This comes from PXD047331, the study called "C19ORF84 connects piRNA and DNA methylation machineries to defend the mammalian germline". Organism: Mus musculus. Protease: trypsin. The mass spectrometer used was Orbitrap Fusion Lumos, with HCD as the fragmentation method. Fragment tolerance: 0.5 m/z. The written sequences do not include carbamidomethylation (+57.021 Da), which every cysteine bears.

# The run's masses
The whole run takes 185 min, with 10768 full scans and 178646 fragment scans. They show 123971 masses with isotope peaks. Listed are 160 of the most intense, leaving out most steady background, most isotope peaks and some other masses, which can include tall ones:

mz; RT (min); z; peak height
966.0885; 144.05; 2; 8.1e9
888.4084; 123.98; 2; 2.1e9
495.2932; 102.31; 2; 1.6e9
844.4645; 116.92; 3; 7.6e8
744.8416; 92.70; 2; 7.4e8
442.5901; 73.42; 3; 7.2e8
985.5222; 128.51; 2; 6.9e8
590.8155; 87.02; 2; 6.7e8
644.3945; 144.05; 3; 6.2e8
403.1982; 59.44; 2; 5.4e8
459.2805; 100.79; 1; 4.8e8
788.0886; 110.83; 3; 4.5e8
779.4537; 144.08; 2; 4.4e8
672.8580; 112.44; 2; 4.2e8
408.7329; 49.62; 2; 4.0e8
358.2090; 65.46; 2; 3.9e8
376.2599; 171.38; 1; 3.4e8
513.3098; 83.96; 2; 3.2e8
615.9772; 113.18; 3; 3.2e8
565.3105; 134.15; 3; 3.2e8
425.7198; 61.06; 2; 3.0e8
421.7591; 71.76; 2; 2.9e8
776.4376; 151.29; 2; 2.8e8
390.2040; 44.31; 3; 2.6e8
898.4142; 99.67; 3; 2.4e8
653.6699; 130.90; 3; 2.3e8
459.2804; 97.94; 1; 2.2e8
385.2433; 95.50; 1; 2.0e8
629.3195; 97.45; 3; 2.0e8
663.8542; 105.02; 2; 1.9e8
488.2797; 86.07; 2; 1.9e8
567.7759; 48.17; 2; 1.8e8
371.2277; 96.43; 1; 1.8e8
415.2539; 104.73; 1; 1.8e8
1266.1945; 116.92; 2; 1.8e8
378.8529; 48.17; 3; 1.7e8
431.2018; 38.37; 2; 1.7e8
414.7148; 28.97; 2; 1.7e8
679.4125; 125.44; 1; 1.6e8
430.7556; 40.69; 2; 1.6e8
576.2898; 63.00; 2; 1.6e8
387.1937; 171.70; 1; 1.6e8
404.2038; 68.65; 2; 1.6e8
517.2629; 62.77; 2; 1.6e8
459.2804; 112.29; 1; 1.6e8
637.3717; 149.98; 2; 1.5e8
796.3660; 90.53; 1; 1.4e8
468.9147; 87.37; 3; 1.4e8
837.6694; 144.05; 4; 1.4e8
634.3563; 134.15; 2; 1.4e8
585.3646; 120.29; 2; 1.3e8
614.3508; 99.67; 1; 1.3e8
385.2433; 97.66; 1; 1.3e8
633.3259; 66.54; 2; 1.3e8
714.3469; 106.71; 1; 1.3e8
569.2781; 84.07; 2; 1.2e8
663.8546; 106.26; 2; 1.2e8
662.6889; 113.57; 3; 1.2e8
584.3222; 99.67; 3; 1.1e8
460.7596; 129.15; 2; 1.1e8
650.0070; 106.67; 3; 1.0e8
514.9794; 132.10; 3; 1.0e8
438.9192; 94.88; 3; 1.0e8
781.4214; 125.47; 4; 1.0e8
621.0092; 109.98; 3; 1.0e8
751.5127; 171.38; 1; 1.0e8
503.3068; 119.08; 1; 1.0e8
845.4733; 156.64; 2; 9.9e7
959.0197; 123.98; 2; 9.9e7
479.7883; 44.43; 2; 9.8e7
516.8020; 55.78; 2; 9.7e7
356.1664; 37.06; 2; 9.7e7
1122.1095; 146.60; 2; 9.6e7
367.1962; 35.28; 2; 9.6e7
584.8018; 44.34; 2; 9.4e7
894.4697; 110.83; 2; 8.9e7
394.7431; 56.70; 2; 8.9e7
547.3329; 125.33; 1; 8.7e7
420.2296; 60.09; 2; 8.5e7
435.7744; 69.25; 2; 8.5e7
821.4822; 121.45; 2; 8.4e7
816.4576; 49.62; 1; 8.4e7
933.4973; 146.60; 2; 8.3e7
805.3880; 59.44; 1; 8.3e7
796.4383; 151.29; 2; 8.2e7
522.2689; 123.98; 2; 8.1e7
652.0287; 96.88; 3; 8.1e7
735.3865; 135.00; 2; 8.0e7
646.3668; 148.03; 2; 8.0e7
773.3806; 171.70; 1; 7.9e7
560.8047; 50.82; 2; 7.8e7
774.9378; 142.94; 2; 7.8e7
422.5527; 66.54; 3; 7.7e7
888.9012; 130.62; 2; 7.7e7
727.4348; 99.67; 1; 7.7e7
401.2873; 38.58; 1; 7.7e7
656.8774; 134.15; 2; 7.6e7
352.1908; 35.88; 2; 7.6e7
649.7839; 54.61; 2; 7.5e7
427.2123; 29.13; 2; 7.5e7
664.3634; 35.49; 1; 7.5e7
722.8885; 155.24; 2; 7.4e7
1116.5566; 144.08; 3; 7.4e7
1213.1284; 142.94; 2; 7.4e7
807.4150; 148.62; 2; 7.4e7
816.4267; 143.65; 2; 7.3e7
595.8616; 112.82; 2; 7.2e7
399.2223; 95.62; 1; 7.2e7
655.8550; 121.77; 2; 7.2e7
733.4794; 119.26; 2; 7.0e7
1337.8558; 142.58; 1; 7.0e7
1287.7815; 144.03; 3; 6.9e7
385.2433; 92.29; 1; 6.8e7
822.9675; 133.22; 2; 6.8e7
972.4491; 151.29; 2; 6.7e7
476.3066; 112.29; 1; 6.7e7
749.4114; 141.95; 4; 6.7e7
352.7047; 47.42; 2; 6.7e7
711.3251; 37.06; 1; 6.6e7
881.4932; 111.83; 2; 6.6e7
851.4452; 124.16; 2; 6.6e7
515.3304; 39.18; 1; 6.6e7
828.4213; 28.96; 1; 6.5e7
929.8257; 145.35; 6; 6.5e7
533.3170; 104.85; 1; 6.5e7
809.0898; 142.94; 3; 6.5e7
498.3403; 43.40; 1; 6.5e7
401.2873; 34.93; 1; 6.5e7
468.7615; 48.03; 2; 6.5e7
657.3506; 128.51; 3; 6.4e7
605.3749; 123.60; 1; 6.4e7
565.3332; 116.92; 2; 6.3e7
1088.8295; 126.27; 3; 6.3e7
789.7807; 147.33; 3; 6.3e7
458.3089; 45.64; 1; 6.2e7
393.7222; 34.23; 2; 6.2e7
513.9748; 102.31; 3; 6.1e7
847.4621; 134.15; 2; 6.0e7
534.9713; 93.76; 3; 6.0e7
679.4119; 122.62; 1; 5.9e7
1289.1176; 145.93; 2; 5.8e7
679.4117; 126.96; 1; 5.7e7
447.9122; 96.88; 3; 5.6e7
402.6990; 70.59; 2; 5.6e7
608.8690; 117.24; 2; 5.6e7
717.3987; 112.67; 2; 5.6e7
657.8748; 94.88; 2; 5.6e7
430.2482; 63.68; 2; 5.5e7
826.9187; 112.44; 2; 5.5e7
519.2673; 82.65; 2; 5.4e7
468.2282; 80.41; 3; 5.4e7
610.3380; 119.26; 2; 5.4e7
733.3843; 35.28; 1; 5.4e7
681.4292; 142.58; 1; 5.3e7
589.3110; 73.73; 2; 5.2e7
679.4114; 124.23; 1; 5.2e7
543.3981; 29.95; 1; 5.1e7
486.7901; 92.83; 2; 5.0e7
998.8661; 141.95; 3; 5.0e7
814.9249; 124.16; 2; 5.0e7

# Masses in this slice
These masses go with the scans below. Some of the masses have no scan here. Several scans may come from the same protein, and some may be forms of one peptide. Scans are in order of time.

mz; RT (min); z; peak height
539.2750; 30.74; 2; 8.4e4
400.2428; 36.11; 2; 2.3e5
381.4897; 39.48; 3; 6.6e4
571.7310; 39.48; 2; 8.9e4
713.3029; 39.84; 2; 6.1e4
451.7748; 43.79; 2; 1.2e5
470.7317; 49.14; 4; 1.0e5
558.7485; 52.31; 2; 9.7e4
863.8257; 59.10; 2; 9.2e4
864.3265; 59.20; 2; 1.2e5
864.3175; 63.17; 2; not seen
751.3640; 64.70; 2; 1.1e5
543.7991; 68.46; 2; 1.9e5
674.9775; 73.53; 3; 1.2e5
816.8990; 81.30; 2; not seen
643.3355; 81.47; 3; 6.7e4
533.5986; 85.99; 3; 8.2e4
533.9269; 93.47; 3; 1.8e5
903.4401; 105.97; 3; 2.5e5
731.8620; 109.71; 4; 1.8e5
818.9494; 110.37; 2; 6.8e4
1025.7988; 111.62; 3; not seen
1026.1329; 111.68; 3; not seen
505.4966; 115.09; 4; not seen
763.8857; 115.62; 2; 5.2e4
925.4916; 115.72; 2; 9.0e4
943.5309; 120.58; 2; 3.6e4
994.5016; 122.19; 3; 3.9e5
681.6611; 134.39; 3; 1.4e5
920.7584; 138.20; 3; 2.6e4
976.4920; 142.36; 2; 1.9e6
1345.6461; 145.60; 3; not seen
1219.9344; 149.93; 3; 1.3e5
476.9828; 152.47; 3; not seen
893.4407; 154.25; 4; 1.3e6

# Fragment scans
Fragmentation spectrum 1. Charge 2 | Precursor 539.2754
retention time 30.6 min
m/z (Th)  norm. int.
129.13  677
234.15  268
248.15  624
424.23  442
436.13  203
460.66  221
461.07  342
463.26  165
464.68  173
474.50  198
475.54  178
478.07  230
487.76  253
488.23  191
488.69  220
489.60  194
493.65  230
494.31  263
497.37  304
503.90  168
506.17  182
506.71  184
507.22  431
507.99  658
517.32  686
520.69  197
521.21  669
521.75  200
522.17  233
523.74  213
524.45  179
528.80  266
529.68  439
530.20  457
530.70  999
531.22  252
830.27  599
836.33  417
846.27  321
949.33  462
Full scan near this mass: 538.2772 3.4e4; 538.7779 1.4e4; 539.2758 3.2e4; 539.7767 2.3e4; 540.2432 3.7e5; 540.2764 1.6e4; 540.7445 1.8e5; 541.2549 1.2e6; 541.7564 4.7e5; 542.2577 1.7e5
Plausible peptides:
1. KIEQDTDTK - 55%
From: Insulin-like growth factor 2 mRNA-binding protein 3 (Igf2bp3, Q9CPN8), if the peptide is right
Matched peaks:
ion	m/z
y1-H2O	129.13
y2	248.15
precursor-H2O^2	530.20
b7	830.27
y7	836.33
y8	949.33

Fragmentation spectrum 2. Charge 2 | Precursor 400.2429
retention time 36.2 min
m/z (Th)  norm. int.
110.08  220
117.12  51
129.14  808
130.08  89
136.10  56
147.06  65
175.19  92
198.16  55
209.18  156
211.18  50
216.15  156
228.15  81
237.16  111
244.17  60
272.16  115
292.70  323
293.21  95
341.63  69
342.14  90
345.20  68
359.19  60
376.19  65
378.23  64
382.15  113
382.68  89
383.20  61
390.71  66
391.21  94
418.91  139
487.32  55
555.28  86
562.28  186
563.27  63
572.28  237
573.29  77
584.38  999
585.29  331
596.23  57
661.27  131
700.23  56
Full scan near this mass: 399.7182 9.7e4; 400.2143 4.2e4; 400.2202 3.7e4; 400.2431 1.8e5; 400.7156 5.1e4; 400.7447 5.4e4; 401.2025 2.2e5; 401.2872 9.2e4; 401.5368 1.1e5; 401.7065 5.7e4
Plausible peptides:
1. KSPRSPK - 60%
From: Bromodomain PHD finger transcription factor (Bptf, A2A654), if the peptide is right
Matched peaks:
ion	m/z
y1-H2O	129.14
y1	147.06
b2-H2O	198.16
b2	216.15
y2	244.17
y5^2	292.70
precursor-H2O^2	391.21
y4	487.32
y5	584.38
y5 iso1	585.29

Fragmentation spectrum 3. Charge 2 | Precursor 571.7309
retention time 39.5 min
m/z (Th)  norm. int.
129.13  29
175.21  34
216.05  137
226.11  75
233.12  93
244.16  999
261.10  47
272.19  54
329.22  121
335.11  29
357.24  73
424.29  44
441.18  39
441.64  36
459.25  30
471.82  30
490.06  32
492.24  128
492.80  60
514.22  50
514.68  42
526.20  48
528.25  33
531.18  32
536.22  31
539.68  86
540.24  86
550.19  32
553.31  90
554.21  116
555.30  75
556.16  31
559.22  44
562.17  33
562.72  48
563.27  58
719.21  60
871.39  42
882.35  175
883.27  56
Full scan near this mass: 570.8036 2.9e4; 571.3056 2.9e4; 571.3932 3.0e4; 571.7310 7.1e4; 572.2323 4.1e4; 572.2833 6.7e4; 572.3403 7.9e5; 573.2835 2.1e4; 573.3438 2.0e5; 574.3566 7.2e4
Plausible peptides:
1. M[+15.9949]IYCSHCR - 99%
From: Glypican-4 (Gpc4, P51655)
Matched peaks:
ion	m/z
y1	175.21
a2	233.12
b2	261.10
y2	335.11
b3	424.29
y6^2	441.64
y4	559.22
precursor-H2O^2	562.72
y5	719.21
y6	882.35
y6 iso1	883.27

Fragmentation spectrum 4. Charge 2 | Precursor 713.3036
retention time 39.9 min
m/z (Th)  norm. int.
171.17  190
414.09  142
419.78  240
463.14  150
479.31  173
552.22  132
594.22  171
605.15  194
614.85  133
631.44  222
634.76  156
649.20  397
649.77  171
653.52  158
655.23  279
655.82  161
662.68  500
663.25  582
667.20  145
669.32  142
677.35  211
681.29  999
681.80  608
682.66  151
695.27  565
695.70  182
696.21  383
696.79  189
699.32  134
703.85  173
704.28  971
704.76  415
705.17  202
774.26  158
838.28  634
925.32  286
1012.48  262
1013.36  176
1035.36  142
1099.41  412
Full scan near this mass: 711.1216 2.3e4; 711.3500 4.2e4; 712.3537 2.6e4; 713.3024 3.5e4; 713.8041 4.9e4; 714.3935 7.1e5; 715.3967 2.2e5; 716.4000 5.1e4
Plausible peptides:
1. TPQSSSPM[+15.9949]DQM[+15.9949]GK - 99%
From: AT-rich interactive domain-containing protein 1A (Arid1a, A2BH40)
Matched peaks:
ion	m/z
a2	171.17
b4	414.09
y7^2	419.78
y8^2	463.14
y4	479.31
y5	594.22
y12^2	663.25
b7-H2O	667.20
precursor-H2O^2	704.28
y7	838.28
y8	925.32
y9	1012.48
y9 iso1	1013.36
y10	1099.41

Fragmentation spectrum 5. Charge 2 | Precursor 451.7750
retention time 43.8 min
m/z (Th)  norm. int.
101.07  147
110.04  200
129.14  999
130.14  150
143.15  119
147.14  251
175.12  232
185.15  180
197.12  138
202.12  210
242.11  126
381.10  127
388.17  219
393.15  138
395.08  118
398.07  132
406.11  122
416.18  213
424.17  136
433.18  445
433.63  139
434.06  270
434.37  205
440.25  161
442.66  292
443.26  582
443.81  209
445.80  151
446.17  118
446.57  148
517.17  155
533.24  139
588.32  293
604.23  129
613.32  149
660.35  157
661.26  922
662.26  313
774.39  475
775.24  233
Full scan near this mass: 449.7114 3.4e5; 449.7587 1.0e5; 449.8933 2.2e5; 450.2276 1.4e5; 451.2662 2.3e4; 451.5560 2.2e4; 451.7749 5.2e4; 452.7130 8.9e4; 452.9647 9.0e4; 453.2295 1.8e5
Plausible peptides:
1. KIGASSIAR - 99%
From: ATP-dependent RNA helicase TDRD9 (Tdrd9, Q14BI7)
Matched peaks:
ion	m/z
a1	101.07
y1	175.12
b2	242.11
b5-NH3	440.25
precursor-H2O^2	442.66
y4	446.17
y5	533.24
y6	604.23
y7	661.26
y7 iso1	662.26
y8	774.39
y8 iso1	775.24

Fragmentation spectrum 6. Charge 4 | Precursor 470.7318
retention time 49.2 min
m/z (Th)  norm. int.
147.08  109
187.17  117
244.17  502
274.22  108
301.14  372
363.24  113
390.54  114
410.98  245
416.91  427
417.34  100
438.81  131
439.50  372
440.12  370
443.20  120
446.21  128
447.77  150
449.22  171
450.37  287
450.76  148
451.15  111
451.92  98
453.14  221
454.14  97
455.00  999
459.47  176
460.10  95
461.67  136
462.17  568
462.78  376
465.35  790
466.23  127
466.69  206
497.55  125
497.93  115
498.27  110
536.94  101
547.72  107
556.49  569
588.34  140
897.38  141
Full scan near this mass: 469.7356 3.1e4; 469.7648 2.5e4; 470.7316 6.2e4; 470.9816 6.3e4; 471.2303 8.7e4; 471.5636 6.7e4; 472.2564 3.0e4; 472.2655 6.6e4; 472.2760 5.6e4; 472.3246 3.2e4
Plausible peptides:
1. M[+15.9949]ELHGKPM[+15.9949]EVEHSVPK - 90%
From: Insulin-like growth factor 2 mRNA-binding protein 3 (Igf2bp3, Q9CPN8)
Matched peaks:
ion	m/z
y1	147.08
y2	244.17
y10^3	390.54
b11^3	438.81
y8^2	462.78
y13^3	497.93

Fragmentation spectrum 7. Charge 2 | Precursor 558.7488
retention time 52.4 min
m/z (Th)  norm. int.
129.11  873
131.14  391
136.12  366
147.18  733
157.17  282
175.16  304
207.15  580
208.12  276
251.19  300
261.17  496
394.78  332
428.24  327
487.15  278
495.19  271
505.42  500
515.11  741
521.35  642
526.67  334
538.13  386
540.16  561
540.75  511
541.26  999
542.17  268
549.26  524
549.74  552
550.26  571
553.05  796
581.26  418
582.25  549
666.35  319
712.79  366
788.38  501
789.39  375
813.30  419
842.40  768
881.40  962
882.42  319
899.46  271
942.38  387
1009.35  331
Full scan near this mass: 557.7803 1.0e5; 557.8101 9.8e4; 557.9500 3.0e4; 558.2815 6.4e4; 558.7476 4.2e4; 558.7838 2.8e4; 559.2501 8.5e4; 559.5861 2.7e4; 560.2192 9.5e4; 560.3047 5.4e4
Plausible peptides:
1. SSEM[+15.9949]EYINK - 99%
From: ATP-dependent RNA helicase TDRD9 (Tdrd9, Q14BI7)
Matched peaks:
ion	m/z
y1-H2O	129.11
Imm-Y	136.12
y1	147.18
b2-H2O	157.17
b2	175.16
y2	261.17
precursor-H2O^2	549.74
y5	666.35
y6	813.30
y7	942.38

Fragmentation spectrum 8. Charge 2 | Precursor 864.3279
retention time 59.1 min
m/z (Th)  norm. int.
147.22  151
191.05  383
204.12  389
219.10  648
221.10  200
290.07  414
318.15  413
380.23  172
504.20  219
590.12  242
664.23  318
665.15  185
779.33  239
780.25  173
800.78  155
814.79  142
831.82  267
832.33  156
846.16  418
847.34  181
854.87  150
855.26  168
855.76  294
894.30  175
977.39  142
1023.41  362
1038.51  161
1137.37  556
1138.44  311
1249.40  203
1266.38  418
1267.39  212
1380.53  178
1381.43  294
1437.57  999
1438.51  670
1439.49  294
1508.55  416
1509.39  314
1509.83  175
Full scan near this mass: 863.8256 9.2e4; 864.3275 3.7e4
Plausible peptides:
1. M[+15.9949]AAGNENEDDCWNGK selected as M+1 - 99%
From: Glypican-4 (Gpc4, P51655)
Matched peaks:
ion	m/z
y1	147.22
a2	191.05
y2	204.12
b2	219.10
b3	290.07
y3	318.15
y4	504.20
b6	590.12
y5	664.23
y6	779.33
precursor-H2O^2	854.87
precursor-NH3^2	855.76
y7	894.30
y8	1023.41
y9	1137.37
y9 iso1	1138.44
y10-NH3	1249.40
y10	1266.38
y10 iso1	1267.39
y11	1380.53
a12	1381.43
y12	1437.57
y12 iso1	1438.51
y13	1508.55
y13 iso1	1509.39

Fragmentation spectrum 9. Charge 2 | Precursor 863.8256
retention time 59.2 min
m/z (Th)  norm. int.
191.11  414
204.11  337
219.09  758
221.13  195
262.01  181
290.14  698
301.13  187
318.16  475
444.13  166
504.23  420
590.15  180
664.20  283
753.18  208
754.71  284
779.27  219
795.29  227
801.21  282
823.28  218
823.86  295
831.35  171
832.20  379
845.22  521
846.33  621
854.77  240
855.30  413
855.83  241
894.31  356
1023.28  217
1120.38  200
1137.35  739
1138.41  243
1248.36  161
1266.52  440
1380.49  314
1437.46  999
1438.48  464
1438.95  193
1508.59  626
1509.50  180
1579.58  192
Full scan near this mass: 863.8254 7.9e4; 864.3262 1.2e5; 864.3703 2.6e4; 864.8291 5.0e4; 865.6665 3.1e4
Plausible peptides:
1. M[+15.9949]AAGNENEDDCWNGK - 99%
From: Glypican-4 (Gpc4, P51655)
Matched peaks:
ion	m/z
a2	191.11
y2	204.11
b2	219.09
a3	262.01
b3	290.14
y3-NH3	301.13
y3	318.16
b5-NH3	444.13
y4	504.23
b6	590.15
y5	664.20
y13^2	754.71
y6	779.27
precursor-H2O^2	854.77
y7	894.31
y8	1023.28
y9-NH3	1120.38
y9	1137.35
y9 iso1	1138.41
y10-H2O	1248.36
y10	1266.52
y11	1380.49
y12	1437.46
y12 iso1	1438.48
y13	1508.59
y13 iso1	1509.50
y14	1579.58

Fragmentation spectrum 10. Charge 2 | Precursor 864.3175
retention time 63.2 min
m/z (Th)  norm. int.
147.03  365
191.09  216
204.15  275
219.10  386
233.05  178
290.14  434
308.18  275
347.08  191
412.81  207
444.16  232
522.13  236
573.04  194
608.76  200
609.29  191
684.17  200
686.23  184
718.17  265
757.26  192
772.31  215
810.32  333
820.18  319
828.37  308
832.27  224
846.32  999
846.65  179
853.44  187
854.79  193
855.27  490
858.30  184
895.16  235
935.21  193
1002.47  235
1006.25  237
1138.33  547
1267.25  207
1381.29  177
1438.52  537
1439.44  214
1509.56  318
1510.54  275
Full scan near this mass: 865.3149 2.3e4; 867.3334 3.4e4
Compared with scan 9, this peptide measures about 0.98 Da heavier. Shared peaks include that scan's b2, b3 and y2.
Plausible peptides:
1. M[+15.9949]AAGNENEDDCWN[+0.9840]GK - 90%
From: Glypican-4 (Gpc4, P51655)
Matched peaks:
ion	m/z
y1	147.03
a2	191.09
y2	204.15
b2	219.10
b3	290.14
b4	347.08
b5-NH3	444.16
b7-H2O	686.23
precursor-H2O^2	855.27
y9	1138.33
y12	1438.52
y12 iso1	1439.44
y13	1509.56
y13 iso1	1510.54

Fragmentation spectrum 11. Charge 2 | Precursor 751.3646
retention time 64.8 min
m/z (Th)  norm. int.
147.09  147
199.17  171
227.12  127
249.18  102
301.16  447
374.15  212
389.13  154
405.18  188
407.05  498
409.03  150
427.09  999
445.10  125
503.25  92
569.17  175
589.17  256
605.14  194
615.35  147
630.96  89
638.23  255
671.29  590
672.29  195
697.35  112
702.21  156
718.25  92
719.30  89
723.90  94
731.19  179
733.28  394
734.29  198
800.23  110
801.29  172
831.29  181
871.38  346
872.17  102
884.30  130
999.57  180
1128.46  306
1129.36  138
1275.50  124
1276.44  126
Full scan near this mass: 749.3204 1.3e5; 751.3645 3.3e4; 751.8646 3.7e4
Plausible peptides:
1. LIM[+15.9949]EQAEPEGSPGK - 99%
From: ATP-dependent RNA helicase TDRD9 (Tdrd9, Q14BI7)
Matched peaks:
ion	m/z
y1	147.09
a2	199.17
b2	227.12
y3	301.16
b3	374.15
y5-H2O or y9-H2O^2	427.09
y5	445.10
b4	503.25
y12^2	638.23
y7	671.29
y7 iso1	672.29
b6	702.21
y8	800.23
b7	831.29
y9	871.38
y10	999.57
y11	1128.46
y11 iso1	1129.36
y12	1275.50

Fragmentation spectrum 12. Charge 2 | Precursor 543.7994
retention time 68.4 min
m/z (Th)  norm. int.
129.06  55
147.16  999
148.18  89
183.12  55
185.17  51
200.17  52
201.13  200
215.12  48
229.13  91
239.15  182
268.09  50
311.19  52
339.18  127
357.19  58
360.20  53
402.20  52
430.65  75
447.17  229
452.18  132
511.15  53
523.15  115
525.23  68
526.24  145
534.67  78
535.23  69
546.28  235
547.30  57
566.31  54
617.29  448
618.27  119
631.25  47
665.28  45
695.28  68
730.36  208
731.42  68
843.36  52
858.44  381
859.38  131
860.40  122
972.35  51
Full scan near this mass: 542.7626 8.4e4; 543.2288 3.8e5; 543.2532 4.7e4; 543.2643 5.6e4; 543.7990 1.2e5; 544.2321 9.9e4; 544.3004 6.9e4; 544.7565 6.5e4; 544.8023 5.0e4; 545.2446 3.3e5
Plausible peptides:
1. EVGALAVSGQR - 99%
From: ATP-dependent RNA helicase TDRD9 (Tdrd9, Q14BI7)
Matched peaks:
ion	m/z
a2	201.13
b2	229.13
b3-H2O	268.09
b4-H2O	339.18
b4	357.19
y3	360.20
y4	447.17
b5-H2O	452.18
b6-H2O	523.15
precursor-H2O^2	534.67
y5	546.28
y5 iso1	547.30
y6	617.29
y6 iso1	618.27
y7	730.36
y7 iso1	731.42
y9	858.44
y9 iso1	859.38

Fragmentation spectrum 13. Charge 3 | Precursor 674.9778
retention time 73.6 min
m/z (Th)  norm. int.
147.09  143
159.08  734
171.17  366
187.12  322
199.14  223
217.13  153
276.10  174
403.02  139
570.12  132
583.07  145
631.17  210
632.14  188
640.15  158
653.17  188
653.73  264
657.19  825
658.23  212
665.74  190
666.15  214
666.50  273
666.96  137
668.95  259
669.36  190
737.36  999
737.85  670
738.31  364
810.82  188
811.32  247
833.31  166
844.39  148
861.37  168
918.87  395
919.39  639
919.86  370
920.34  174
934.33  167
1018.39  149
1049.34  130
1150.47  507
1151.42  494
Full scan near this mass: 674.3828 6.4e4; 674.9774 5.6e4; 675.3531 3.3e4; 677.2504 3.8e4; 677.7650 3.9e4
Plausible peptides:
1. SVDTM[+15.9949]PDGSVSSPLKDDEK - 99%
From: ATP-dependent RNA helicase TDRD9 (Tdrd9, Q14BI7)
Matched peaks:
ion	m/z
y1	147.09
a2	159.08
b2	187.12
y2	276.10
b4	403.02
y12^2	631.17
precursor-H2O^3	668.95
y14^2	737.36
y15^2	811.32
y7	844.39
y16^2	861.37
y17^2	919.39
y9	1018.39

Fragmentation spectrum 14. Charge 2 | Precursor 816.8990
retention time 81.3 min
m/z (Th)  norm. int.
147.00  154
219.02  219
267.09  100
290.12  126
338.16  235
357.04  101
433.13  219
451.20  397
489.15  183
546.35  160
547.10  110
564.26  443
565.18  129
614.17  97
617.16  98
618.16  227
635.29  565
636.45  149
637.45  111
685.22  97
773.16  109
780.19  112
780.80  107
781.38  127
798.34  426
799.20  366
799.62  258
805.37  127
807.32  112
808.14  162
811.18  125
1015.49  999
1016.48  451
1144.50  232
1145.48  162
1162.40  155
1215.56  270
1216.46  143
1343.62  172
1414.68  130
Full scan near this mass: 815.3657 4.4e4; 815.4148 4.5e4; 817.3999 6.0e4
Plausible peptides:
1. M[+15.9949]AAQAEPIGTETLER - 99%
From: Hemoglobin subunit zeta (Hbz, P06467) (or a close relative)
Matched peaks:
ion	m/z
b2	219.02
b3	290.12
b5	489.15
b6	618.16
y7	805.37
precursor-H2O^2	808.14
y9	1015.49
y9 iso1	1016.48
y10	1144.50
y10 iso1	1145.48
y11	1215.56
y12	1343.62
y13	1414.68

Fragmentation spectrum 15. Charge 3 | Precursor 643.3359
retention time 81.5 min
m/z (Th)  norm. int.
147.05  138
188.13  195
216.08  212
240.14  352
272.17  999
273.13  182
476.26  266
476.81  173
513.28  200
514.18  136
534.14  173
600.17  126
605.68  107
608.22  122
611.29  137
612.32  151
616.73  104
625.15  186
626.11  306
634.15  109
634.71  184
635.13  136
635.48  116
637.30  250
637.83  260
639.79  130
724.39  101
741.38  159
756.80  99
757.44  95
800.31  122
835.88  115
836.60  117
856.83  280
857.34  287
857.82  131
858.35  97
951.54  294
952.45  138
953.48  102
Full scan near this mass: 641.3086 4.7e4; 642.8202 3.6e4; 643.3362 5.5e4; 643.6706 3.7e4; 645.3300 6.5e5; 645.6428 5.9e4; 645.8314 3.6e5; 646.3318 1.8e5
Plausible peptides:
1. NTNSSM[+15.9949]GPATPLEVPLRK - 99%
From: Tudor and KH domain-containing protein (Tdrkh, Q80VL1)
Matched peaks:
ion	m/z
y1	147.05
a2	188.13
b2	216.08
y4	513.28
y11^2	611.29
y5	612.32
b6-NH3	634.15
precursor-H2O^3	637.30
y12^2	639.79
y6-NH3	724.39
y6	741.38
b15^2 or y14^2	756.80
y16^2	856.83
y8	951.54
y8 iso1	952.45

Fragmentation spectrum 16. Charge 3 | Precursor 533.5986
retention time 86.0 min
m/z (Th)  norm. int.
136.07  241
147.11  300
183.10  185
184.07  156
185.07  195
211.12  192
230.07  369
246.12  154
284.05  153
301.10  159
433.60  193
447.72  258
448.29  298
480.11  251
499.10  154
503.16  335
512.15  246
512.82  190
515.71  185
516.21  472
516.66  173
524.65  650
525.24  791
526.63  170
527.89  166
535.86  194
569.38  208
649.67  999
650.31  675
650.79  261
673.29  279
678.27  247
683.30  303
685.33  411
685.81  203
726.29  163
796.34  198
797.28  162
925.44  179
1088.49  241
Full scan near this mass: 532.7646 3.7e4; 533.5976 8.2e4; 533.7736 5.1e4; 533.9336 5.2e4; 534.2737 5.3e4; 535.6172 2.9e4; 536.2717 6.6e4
Plausible peptides:
1. NDAPLYEINGDHLK - 99%
From: Glypican-4 (Gpc4, P51655)
Matched peaks:
ion	m/z
Imm-Y	136.07
y1	147.11
b2	230.07
b3-NH3	284.05
b3	301.10
y11^3	433.60
y4	512.15
b9^2	516.21
precursor-H2O^3	527.89
y5	569.38
y11^2	649.67
y6	683.30
y12^2	685.33
y7	796.34
y8	925.44
y9	1088.49

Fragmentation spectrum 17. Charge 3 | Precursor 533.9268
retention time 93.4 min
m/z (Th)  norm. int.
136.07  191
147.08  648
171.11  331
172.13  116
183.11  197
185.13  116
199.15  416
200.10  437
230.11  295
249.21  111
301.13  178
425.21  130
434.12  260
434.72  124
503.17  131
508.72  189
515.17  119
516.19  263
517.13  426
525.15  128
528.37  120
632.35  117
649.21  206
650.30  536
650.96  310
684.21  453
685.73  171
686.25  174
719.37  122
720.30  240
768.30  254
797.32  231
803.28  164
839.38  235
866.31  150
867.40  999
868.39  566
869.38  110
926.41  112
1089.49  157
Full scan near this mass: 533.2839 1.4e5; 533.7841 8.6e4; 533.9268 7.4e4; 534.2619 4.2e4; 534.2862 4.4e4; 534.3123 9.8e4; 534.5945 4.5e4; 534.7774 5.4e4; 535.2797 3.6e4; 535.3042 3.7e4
Compared with scan 16, the neutral mass is about 0.98 Da heavier. Recurring here: that scan's b2, b3, b9^2 and y1.
Plausible peptides:
1. NDAPLYEIN[+0.9840]GDHLK - 90%
From: Glypican-4 (Gpc4, P51655)
Matched peaks:
ion	m/z
Imm-Y	136.07
y1	147.08
y3^2	199.15
b2	230.11
b3	301.13
y11^3	434.12
b9^2	516.19
y11^2	650.30
y6	684.21
y12^2	686.25
y7	797.32
b7	803.28
y8	926.41
y9	1089.49

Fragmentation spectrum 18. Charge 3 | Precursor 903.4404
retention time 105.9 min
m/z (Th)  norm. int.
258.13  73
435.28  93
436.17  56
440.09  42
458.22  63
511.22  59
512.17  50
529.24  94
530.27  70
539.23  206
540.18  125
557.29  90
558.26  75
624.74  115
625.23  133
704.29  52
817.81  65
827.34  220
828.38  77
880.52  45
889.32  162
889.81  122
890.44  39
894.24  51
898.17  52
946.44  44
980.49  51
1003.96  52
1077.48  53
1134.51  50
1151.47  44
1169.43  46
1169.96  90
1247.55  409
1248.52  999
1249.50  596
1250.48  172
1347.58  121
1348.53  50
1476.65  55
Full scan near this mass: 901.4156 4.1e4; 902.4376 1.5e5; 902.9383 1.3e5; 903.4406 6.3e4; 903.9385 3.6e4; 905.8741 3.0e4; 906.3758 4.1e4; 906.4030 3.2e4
Plausible peptides:
1. SGLLGQM[+15.9949]NNPSTSGVN[+0.9840]GHLPGDALAAGR - 80%
From: Mediator of RNA polymerase II transcription subunit 4 (Med4, Q9CQA5), if the peptide is right
Matched peaks:
ion	m/z
b3	258.13
b6-NH3 or y11^2	539.23
y13^2	625.23
y25^3	817.81
y9	827.34
y9 iso1	828.38
y19-H2O^2	880.52
y19^2	889.32
y20^2	946.44
y21^2	1003.96
y11	1077.48
y12	1134.51
y24^2	1169.96

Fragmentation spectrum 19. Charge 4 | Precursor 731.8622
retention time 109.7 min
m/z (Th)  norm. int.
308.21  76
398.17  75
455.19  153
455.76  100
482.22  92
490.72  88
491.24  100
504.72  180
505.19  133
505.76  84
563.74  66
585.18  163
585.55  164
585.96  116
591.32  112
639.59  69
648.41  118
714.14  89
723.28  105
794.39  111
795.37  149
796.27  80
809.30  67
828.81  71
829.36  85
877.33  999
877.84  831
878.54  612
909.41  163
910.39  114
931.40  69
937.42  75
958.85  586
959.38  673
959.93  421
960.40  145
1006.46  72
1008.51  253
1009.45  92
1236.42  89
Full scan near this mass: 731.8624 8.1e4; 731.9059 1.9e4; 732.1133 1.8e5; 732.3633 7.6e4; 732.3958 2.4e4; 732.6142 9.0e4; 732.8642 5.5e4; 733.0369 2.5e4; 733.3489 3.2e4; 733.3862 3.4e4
Plausible peptides:
1. GHIVLAGM[+15.9949]NVYPSEFENIKEEYNVR - 90%
From: Protein disulfide-isomerase A5 (Pdia5, Q921X9)
Matched peaks:
ion	m/z
b3	308.21
b8^2	398.17
b9^2	455.19
b10^2	504.72
y14^3	585.55
b6	591.32
y15^3	639.59
b7	648.41
b8	795.37
b8 iso1	796.27
y6	809.30
y13^2	829.36
y14^2	877.33
b9	909.41
b9 iso1	910.39
y7	937.42
y15^2	959.38
b10	1008.51
b10 iso1	1009.45

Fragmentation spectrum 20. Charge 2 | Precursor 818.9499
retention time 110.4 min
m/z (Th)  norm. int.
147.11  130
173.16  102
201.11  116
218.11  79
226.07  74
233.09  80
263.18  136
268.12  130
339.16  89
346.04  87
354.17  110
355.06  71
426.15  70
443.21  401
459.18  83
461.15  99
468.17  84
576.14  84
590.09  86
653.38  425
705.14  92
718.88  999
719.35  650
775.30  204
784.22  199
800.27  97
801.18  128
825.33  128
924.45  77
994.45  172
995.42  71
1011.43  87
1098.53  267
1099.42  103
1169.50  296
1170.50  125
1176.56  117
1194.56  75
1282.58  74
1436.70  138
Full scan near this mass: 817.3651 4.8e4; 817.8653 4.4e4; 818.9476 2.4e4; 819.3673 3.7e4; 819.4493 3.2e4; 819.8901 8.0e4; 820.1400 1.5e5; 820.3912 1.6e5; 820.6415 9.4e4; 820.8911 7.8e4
Plausible peptides:
1. SLPGLASSVGDPLPQKA - 99%
From: Probable ATP-dependent RNA helicase DDX28 (Ddx28, Q9CWT6)
Matched peaks:
ion	m/z
a2	173.16
b2	201.11
y2	218.11
y3	346.04
y4-NH3	426.15
y4	443.21
b5	468.17
y6	653.38
y15^2	718.88
y16^2	775.30
y8	825.33
y9	924.45
y10-NH3	994.45
y10-NH3 iso1	995.42
y10	1011.43
y11	1098.53
y11 iso1	1099.42
y12	1169.50
y12 iso1	1170.50
b13-H2O	1176.56
b13	1194.56
y13	1282.58
y15	1436.70

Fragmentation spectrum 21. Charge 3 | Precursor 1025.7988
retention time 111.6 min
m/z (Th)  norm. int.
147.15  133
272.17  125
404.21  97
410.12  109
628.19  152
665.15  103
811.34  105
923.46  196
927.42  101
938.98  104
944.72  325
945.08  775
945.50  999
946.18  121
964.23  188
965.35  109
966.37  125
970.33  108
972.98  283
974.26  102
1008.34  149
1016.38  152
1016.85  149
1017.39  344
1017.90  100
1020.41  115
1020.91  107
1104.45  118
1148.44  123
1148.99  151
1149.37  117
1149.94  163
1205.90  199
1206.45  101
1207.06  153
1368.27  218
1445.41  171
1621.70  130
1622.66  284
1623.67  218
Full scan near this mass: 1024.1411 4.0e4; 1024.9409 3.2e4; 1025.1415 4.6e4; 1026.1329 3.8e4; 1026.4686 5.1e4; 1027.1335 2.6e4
Plausible peptides:
1. WGPPQVDGGSPISCYAVEM[+15.9949]TPADKDEPR - 60%
From: Fibronectin type-III domain-containing protein 3A (Fndc3a, Q8BX90), if the peptide is right
Matched peaks:
ion	m/z
y2	272.17
b6	665.15
y8	927.42
y26^3	945.08
y21^2	1148.99
b22-H2O^2	1149.94
y22^2	1205.90
y25^2	1368.27
y27^2	1445.41

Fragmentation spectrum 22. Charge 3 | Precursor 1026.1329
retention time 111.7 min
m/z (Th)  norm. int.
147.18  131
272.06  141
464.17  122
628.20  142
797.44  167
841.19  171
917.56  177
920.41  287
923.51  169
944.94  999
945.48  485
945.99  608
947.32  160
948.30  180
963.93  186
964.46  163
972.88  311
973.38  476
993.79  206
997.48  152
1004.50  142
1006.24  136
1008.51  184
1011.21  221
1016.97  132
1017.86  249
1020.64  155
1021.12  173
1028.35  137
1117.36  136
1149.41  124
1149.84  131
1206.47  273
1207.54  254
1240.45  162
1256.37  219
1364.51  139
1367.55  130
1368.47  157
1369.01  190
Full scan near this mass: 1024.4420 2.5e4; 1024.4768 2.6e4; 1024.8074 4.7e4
Plausible peptides:
1. WGPPQVDGGSPISCYAVEM[+15.9949]TPADKDEPR selected as M+1 - 55%
From: Fibronectin type-III domain-containing protein 3A (Fndc3a, Q8BX90), if the peptide is right
Matched peaks:
ion	m/z
y2	272.06
y8^2	464.17
y26^3	944.94
y27^3	963.93
b10-NH3	964.46
y9	1028.35
y22^2	1206.47
y25^2	1368.47

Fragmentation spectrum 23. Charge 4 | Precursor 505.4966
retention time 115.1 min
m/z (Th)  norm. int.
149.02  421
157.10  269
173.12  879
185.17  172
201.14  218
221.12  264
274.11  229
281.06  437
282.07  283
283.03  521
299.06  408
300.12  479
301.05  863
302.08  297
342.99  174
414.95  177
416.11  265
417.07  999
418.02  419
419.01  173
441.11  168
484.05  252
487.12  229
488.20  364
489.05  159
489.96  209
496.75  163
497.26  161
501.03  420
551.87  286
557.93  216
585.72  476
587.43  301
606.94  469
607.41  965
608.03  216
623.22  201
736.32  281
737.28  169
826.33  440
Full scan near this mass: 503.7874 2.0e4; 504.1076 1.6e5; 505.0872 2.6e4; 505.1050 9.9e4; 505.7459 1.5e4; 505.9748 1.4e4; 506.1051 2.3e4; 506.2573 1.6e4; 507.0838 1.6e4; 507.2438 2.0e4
Plausible peptides:
1. SLM[+15.9949]EFTHIFIDEVHER - 90%
From: ATP-dependent RNA helicase TDRD9 (Tdrd9, Q14BI7)
Matched peaks:
ion	m/z
y1-H2O	157.10
a2	173.12
b2	201.14
y3^2	221.12
y3	441.11
b8^2	488.20
precursor-H2O^4	501.03

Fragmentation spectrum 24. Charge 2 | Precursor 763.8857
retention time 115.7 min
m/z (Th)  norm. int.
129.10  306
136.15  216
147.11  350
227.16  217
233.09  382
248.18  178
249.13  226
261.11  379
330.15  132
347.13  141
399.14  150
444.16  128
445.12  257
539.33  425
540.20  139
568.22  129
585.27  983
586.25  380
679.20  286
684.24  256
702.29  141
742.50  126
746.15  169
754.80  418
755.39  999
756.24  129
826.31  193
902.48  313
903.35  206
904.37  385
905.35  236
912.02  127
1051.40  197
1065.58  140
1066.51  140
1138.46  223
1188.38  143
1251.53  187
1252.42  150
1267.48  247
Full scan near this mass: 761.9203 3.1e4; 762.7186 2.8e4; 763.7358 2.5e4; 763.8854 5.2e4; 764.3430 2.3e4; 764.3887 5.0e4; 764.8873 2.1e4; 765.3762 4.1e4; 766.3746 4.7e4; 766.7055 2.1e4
Plausible peptides:
1. QFADYFAVPVQNK - 99%
From: ATP-dependent RNA helicase TDRD9 (Tdrd9, Q14BI7)
Matched peaks:
ion	m/z
y1-H2O	129.10
Imm-Y	136.15
y1	147.11
a2	248.18
y2	261.11
b3-NH3	330.15
b3	347.13
b4-H2O	444.16
b4-NH3	445.12
y5-NH3	568.22
y5	585.27
y5 iso1	586.25
y6	684.24
precursor-H2O^2	754.80
y7	755.39
y7 iso1	756.24
b7-NH3	826.31
y8	902.48
y8 iso1	903.35
y9	1065.58
b10	1138.46
y11	1251.53
y11 iso1	1252.42

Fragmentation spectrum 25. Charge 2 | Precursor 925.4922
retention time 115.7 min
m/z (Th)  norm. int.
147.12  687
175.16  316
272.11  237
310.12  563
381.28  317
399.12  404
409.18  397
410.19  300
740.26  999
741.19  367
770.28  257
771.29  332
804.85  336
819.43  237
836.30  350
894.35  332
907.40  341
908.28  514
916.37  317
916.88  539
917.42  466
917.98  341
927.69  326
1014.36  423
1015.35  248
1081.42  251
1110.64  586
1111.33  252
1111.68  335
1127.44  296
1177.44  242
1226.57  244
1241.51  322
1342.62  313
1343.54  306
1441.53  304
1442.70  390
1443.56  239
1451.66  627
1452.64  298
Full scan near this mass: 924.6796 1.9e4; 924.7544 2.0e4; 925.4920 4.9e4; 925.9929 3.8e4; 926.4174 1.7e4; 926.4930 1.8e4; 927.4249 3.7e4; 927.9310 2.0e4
Plausible peptides:
1. VPLVVTNLGM[+15.9949]SDQLGYK - 90%
From: BRCA1-A complex subunit Abraxas 1 (Abraxas1, Q8BPZ8)
Matched peaks:
ion	m/z
y1	147.12
y2 or b3	310.12
b4	409.18
y14^2	771.29
b8-NH3	819.43
b8	836.30
precursor-H2O^2	916.88
precursor-NH3^2	917.42
y9	1014.36
y9 iso1	1015.35
y10	1127.44
y11	1241.51
y12	1342.62
y12 iso1	1343.54
y13	1441.53

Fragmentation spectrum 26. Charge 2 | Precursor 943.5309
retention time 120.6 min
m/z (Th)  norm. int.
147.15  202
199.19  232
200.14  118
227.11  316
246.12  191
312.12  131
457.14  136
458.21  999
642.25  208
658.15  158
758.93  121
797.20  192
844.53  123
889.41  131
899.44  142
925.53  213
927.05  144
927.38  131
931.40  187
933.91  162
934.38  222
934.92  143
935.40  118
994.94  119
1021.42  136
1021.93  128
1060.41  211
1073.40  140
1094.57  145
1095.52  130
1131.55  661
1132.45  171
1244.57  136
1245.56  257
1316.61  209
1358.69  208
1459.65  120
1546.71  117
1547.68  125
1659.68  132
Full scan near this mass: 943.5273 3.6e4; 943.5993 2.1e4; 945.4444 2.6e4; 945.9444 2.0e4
Plausible peptides:
1. IILSTNIAESSVTVPDVK - 99%
From: ATP-dependent RNA helicase TDRD9 (Tdrd9, Q14BI7)
Matched peaks:
ion	m/z
y1	147.15
a2	199.19
b2	227.11
y2	246.12
a3	312.12
y9-H2O^2	457.14
y4	458.21
b6	642.25
y8	844.53
y9	931.40
precursor-H2O^2	934.38
y10	1060.41
y11	1131.55
y11 iso1	1132.45
y12	1244.57
y13	1358.69
y14	1459.65
y15	1546.71
y15 iso1	1547.68
y16	1659.68

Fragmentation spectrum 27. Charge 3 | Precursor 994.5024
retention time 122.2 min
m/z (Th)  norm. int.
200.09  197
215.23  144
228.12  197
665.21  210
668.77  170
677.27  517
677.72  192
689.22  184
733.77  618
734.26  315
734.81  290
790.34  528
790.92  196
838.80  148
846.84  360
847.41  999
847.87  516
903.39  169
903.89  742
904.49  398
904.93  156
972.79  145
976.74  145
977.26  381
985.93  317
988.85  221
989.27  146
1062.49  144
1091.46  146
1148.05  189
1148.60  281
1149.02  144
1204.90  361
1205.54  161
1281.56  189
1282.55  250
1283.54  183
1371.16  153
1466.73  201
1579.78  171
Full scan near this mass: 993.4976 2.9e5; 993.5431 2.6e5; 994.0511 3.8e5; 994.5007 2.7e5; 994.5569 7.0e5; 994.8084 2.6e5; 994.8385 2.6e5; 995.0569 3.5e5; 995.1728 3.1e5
Plausible peptides: none found

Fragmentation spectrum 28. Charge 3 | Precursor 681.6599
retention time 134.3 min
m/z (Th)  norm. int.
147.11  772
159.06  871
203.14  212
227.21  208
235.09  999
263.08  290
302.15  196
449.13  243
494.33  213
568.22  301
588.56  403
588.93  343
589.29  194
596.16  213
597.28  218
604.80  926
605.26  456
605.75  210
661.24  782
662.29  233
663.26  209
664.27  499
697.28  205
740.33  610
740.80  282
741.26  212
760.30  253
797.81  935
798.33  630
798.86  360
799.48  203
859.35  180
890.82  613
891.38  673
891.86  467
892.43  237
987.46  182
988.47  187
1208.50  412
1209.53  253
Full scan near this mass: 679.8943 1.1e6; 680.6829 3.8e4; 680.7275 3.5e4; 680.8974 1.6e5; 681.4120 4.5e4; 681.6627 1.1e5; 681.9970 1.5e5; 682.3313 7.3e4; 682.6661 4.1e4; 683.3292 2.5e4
Plausible peptides:
1. DFWDSAIPDHVVPEM[+15.9949]LR - 99%
From: ATP-dependent RNA helicase TDRD9 (Tdrd9, Q14BI7)
Matched peaks:
ion	m/z
Imm-W	159.06
a2	235.09
b2	263.08
b3	449.13
y10^2	604.80
y5	661.24
y5 iso1	662.29
y12^2	697.28
y13^2 or b13^2	740.33
y6	760.30
y14^2	797.81
y7	859.35
y15^2	891.38
y10	1208.50
y10 iso1	1209.53

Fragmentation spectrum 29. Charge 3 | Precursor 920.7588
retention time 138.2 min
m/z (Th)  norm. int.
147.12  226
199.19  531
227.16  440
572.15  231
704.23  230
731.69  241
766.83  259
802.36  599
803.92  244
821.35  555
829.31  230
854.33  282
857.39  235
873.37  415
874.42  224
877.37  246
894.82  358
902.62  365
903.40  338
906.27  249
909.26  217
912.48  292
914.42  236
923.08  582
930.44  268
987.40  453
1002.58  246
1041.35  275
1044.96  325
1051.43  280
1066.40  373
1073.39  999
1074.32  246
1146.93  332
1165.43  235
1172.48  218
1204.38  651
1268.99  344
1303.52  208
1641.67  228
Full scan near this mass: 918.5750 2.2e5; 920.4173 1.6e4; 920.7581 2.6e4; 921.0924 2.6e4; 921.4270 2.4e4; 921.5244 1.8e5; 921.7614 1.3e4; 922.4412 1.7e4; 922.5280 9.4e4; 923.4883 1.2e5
Plausible peptides:
1. GPADM[+15.9949]ASQCWGAAAAAAAAAAAVSGGAQQR - 60%
From: AT-rich interactive domain-containing protein 1A (Arid1a, A2BH40), if the peptide is right
Matched peaks:
ion	m/z
b15^2	731.69
b16^2	766.83
y8 or b17^2	802.36
y20^2	821.35
b18-H2O^2 or b18-NH3^2	829.31
y9 or b19^2	873.37
a9	906.27
b20^2	909.26
y21^2	914.42
b24^2	1073.39
b27^2	1165.43
y28^2	1303.52

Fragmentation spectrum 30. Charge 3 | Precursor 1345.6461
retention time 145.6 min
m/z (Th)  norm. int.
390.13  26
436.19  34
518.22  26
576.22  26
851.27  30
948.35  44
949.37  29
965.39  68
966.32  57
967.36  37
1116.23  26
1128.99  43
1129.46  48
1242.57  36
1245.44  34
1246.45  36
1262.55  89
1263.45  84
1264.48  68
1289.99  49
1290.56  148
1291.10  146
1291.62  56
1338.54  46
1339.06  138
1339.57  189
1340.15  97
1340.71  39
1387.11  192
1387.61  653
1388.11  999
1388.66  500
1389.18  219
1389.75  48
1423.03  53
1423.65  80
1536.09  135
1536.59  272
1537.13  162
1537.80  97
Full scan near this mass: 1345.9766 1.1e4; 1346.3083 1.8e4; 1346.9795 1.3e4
Plausible peptides:
1. FIEWM[+15.9949]QNPEAPPPPEPTWEEQQTSVLHLVGDNFR - 90%
From: Protein disulfide-isomerase A5 (Pdia5, Q921X9)
Matched peaks:
ion	m/z
b3	390.13
y3	436.19
b4	576.22
b6	851.27
b7-NH3	948.35
b7-NH3 iso1	949.37
b7	965.39
b10-NH3	1245.44
b10	1262.55
b10 iso1	1263.45
y22^2	1290.56
y33-NH3^3 or y33-H2O^3	1291.10
y23^2	1339.06
b22^2 or y12-H2O	1339.57
y24^2	1387.61
y25^2	1423.03
y27^2	1536.09
b13-NH3	1536.59

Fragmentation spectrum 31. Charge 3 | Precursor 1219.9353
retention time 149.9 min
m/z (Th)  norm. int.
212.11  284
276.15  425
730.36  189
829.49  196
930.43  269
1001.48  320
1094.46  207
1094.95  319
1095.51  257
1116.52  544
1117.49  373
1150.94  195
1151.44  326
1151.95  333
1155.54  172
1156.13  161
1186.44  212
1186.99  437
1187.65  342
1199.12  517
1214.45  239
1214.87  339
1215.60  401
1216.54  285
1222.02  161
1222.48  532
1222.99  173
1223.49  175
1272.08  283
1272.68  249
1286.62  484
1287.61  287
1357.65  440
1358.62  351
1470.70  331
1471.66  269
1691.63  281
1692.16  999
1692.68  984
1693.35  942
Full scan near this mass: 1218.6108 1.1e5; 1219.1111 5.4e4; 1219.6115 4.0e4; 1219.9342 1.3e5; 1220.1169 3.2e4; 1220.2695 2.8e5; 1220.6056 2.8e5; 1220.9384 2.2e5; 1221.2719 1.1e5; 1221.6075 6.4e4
Plausible peptides:
1. M[+15.9949]KPEFESAAEVLHGDAESSGVLAAVDATVNEALAGR - 90%
From: Protein disulfide-isomerase A5 (Pdia5, Q921X9)
Matched peaks:
ion	m/z
b2	276.15
y7	730.36
y8 or b15^2	829.49
y9	930.43
y10	1001.48
b21^2	1094.95
y11	1116.52
y11 iso1	1117.49
b22^2	1151.44
y24^2	1155.54
b23^2	1186.99
y12	1215.60
y12 iso1	1216.54
b24^2	1222.48
b25^2	1272.08
y13	1286.62
y13 iso1	1287.61
y14	1357.65
y14 iso1	1358.62
y15	1470.70
y15 iso1	1471.66
y34^2	1692.16

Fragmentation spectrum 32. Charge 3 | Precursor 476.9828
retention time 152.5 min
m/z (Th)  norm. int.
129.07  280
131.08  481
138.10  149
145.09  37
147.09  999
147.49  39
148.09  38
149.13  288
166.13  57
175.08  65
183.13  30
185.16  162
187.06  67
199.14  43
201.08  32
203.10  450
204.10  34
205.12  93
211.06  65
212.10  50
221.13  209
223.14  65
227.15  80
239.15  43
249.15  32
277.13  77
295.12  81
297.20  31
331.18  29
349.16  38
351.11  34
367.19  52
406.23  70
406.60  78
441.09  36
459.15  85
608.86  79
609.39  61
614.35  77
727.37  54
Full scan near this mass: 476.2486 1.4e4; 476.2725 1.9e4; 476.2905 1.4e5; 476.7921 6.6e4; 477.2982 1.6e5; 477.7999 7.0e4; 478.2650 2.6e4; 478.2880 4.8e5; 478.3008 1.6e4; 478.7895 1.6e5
Plausible peptides:
1. VLPLEILHIILR - 90%
From: F-box only protein 47 (Fbxo47, A2A6H3)
Matched peaks:
ion	m/z
y1	175.08
a2	185.16
y10^2	608.86

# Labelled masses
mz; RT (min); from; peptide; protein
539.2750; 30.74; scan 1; KIEQDTDTK (uncertain); Igf2bp3, if the peptide is right
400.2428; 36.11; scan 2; KSPRSPK (uncertain); Bptf, if the peptide is right
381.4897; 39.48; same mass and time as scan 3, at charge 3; M[+15.9949]IYCSHCR; Gpc4
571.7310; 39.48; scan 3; M[+15.9949]IYCSHCR; Gpc4
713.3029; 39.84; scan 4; TPQSSSPM[+15.9949]DQM[+15.9949]GK; Arid1a
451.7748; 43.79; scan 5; KIGASSIAR; Tdrd9
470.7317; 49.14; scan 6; M[+15.9949]ELHGKPM[+15.9949]EVEHSVPK; Igf2bp3
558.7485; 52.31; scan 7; SSEM[+15.9949]EYINK; Tdrd9
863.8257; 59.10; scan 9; M[+15.9949]AAGNENEDDCWNGK; Gpc4
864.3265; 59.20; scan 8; M[+15.9949]AAGNENEDDCWNGK selected as M+1; Gpc4
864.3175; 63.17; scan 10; M[+15.9949]AAGNENEDDCWN[+0.9840]GK; Gpc4
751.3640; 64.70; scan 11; LIM[+15.9949]EQAEPEGSPGK; Tdrd9
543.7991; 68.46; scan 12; EVGALAVSGQR; Tdrd9
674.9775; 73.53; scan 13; SVDTM[+15.9949]PDGSVSSPLKDDEK; Tdrd9
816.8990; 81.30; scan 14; M[+15.9949]AAQAEPIGTETLER; Hbz (or a close relative)
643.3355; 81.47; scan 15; NTNSSM[+15.9949]GPATPLEVPLRK; Tdrkh
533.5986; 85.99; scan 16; NDAPLYEINGDHLK; Gpc4
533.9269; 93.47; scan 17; NDAPLYEIN[+0.9840]GDHLK; Gpc4
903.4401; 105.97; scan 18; SGLLGQM[+15.9949]NNPSTSGVN[+0.9840]GHLPGDALAAGR (uncertain); Med4, if the peptide is right
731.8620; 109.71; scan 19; GHIVLAGM[+15.9949]NVYPSEFENIKEEYNVR; Pdia5
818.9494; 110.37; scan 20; SLPGLASSVGDPLPQKA; Ddx28
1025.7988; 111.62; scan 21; WGPPQVDGGSPISCYAVEM[+15.9949]TPADKDEPR (uncertain); Fndc3a, if the peptide is right
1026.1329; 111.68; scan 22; WGPPQVDGGSPISCYAVEM[+15.9949]TPADKDEPR selected as M+1 (uncertain); Fndc3a, if the peptide is right
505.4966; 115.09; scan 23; SLM[+15.9949]EFTHIFIDEVHER; Tdrd9
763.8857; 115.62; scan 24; QFADYFAVPVQNK; Tdrd9
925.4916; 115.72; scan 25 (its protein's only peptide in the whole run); VPLVVTNLGM[+15.9949]SDQLGYK; Abraxas1 (rests on one peptide)
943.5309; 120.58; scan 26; IILSTNIAESSVTVPDVK; Tdrd9
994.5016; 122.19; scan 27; unknown; -
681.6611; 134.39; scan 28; DFWDSAIPDHVVPEM[+15.9949]LR; Tdrd9
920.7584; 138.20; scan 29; GPADM[+15.9949]ASQCWGAAAAAAAAAAAVSGGAQQR (uncertain); Arid1a, if the peptide is right
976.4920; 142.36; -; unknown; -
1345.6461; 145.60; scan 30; FIEWM[+15.9949]QNPEAPPPPEPTWEEQQTSVLHLVGDNFR; Pdia5
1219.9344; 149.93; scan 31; M[+15.9949]KPEFESAAEVLHGDAESSGVLAAVDATVNEALAGR; Pdia5
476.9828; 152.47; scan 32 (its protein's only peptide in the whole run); VLPLEILHIILR; Fbxo47 (rests on one peptide)
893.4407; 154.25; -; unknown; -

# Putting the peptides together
- Scans 3, 8, 9, 10, 16 and 17: 3 peptides of Glypican-4 (Gpc4, P51655). These scans cover residues 45-58, 251-258 and 413-427 of its 557 residues.
- Scans 5, 7, 11, 12, 13, 23, 24, 26 and 28: 9 peptides of ATP-dependent RNA helicase TDRD9 (Tdrd9, Q14BI7). These scans cover residues 80-88, 191-199, 246-261, 296-308, 442-459, 513-529, 572-582, 1108-1126 and 1355-1368 of its 1383 residues.
- Scans 19, 30 and 31: 3 peptides of Protein disulfide-isomerase A5 (Pdia5, Q921X9). These scans cover residues 199-223, 309-344 and 373-406 of its 517 residues.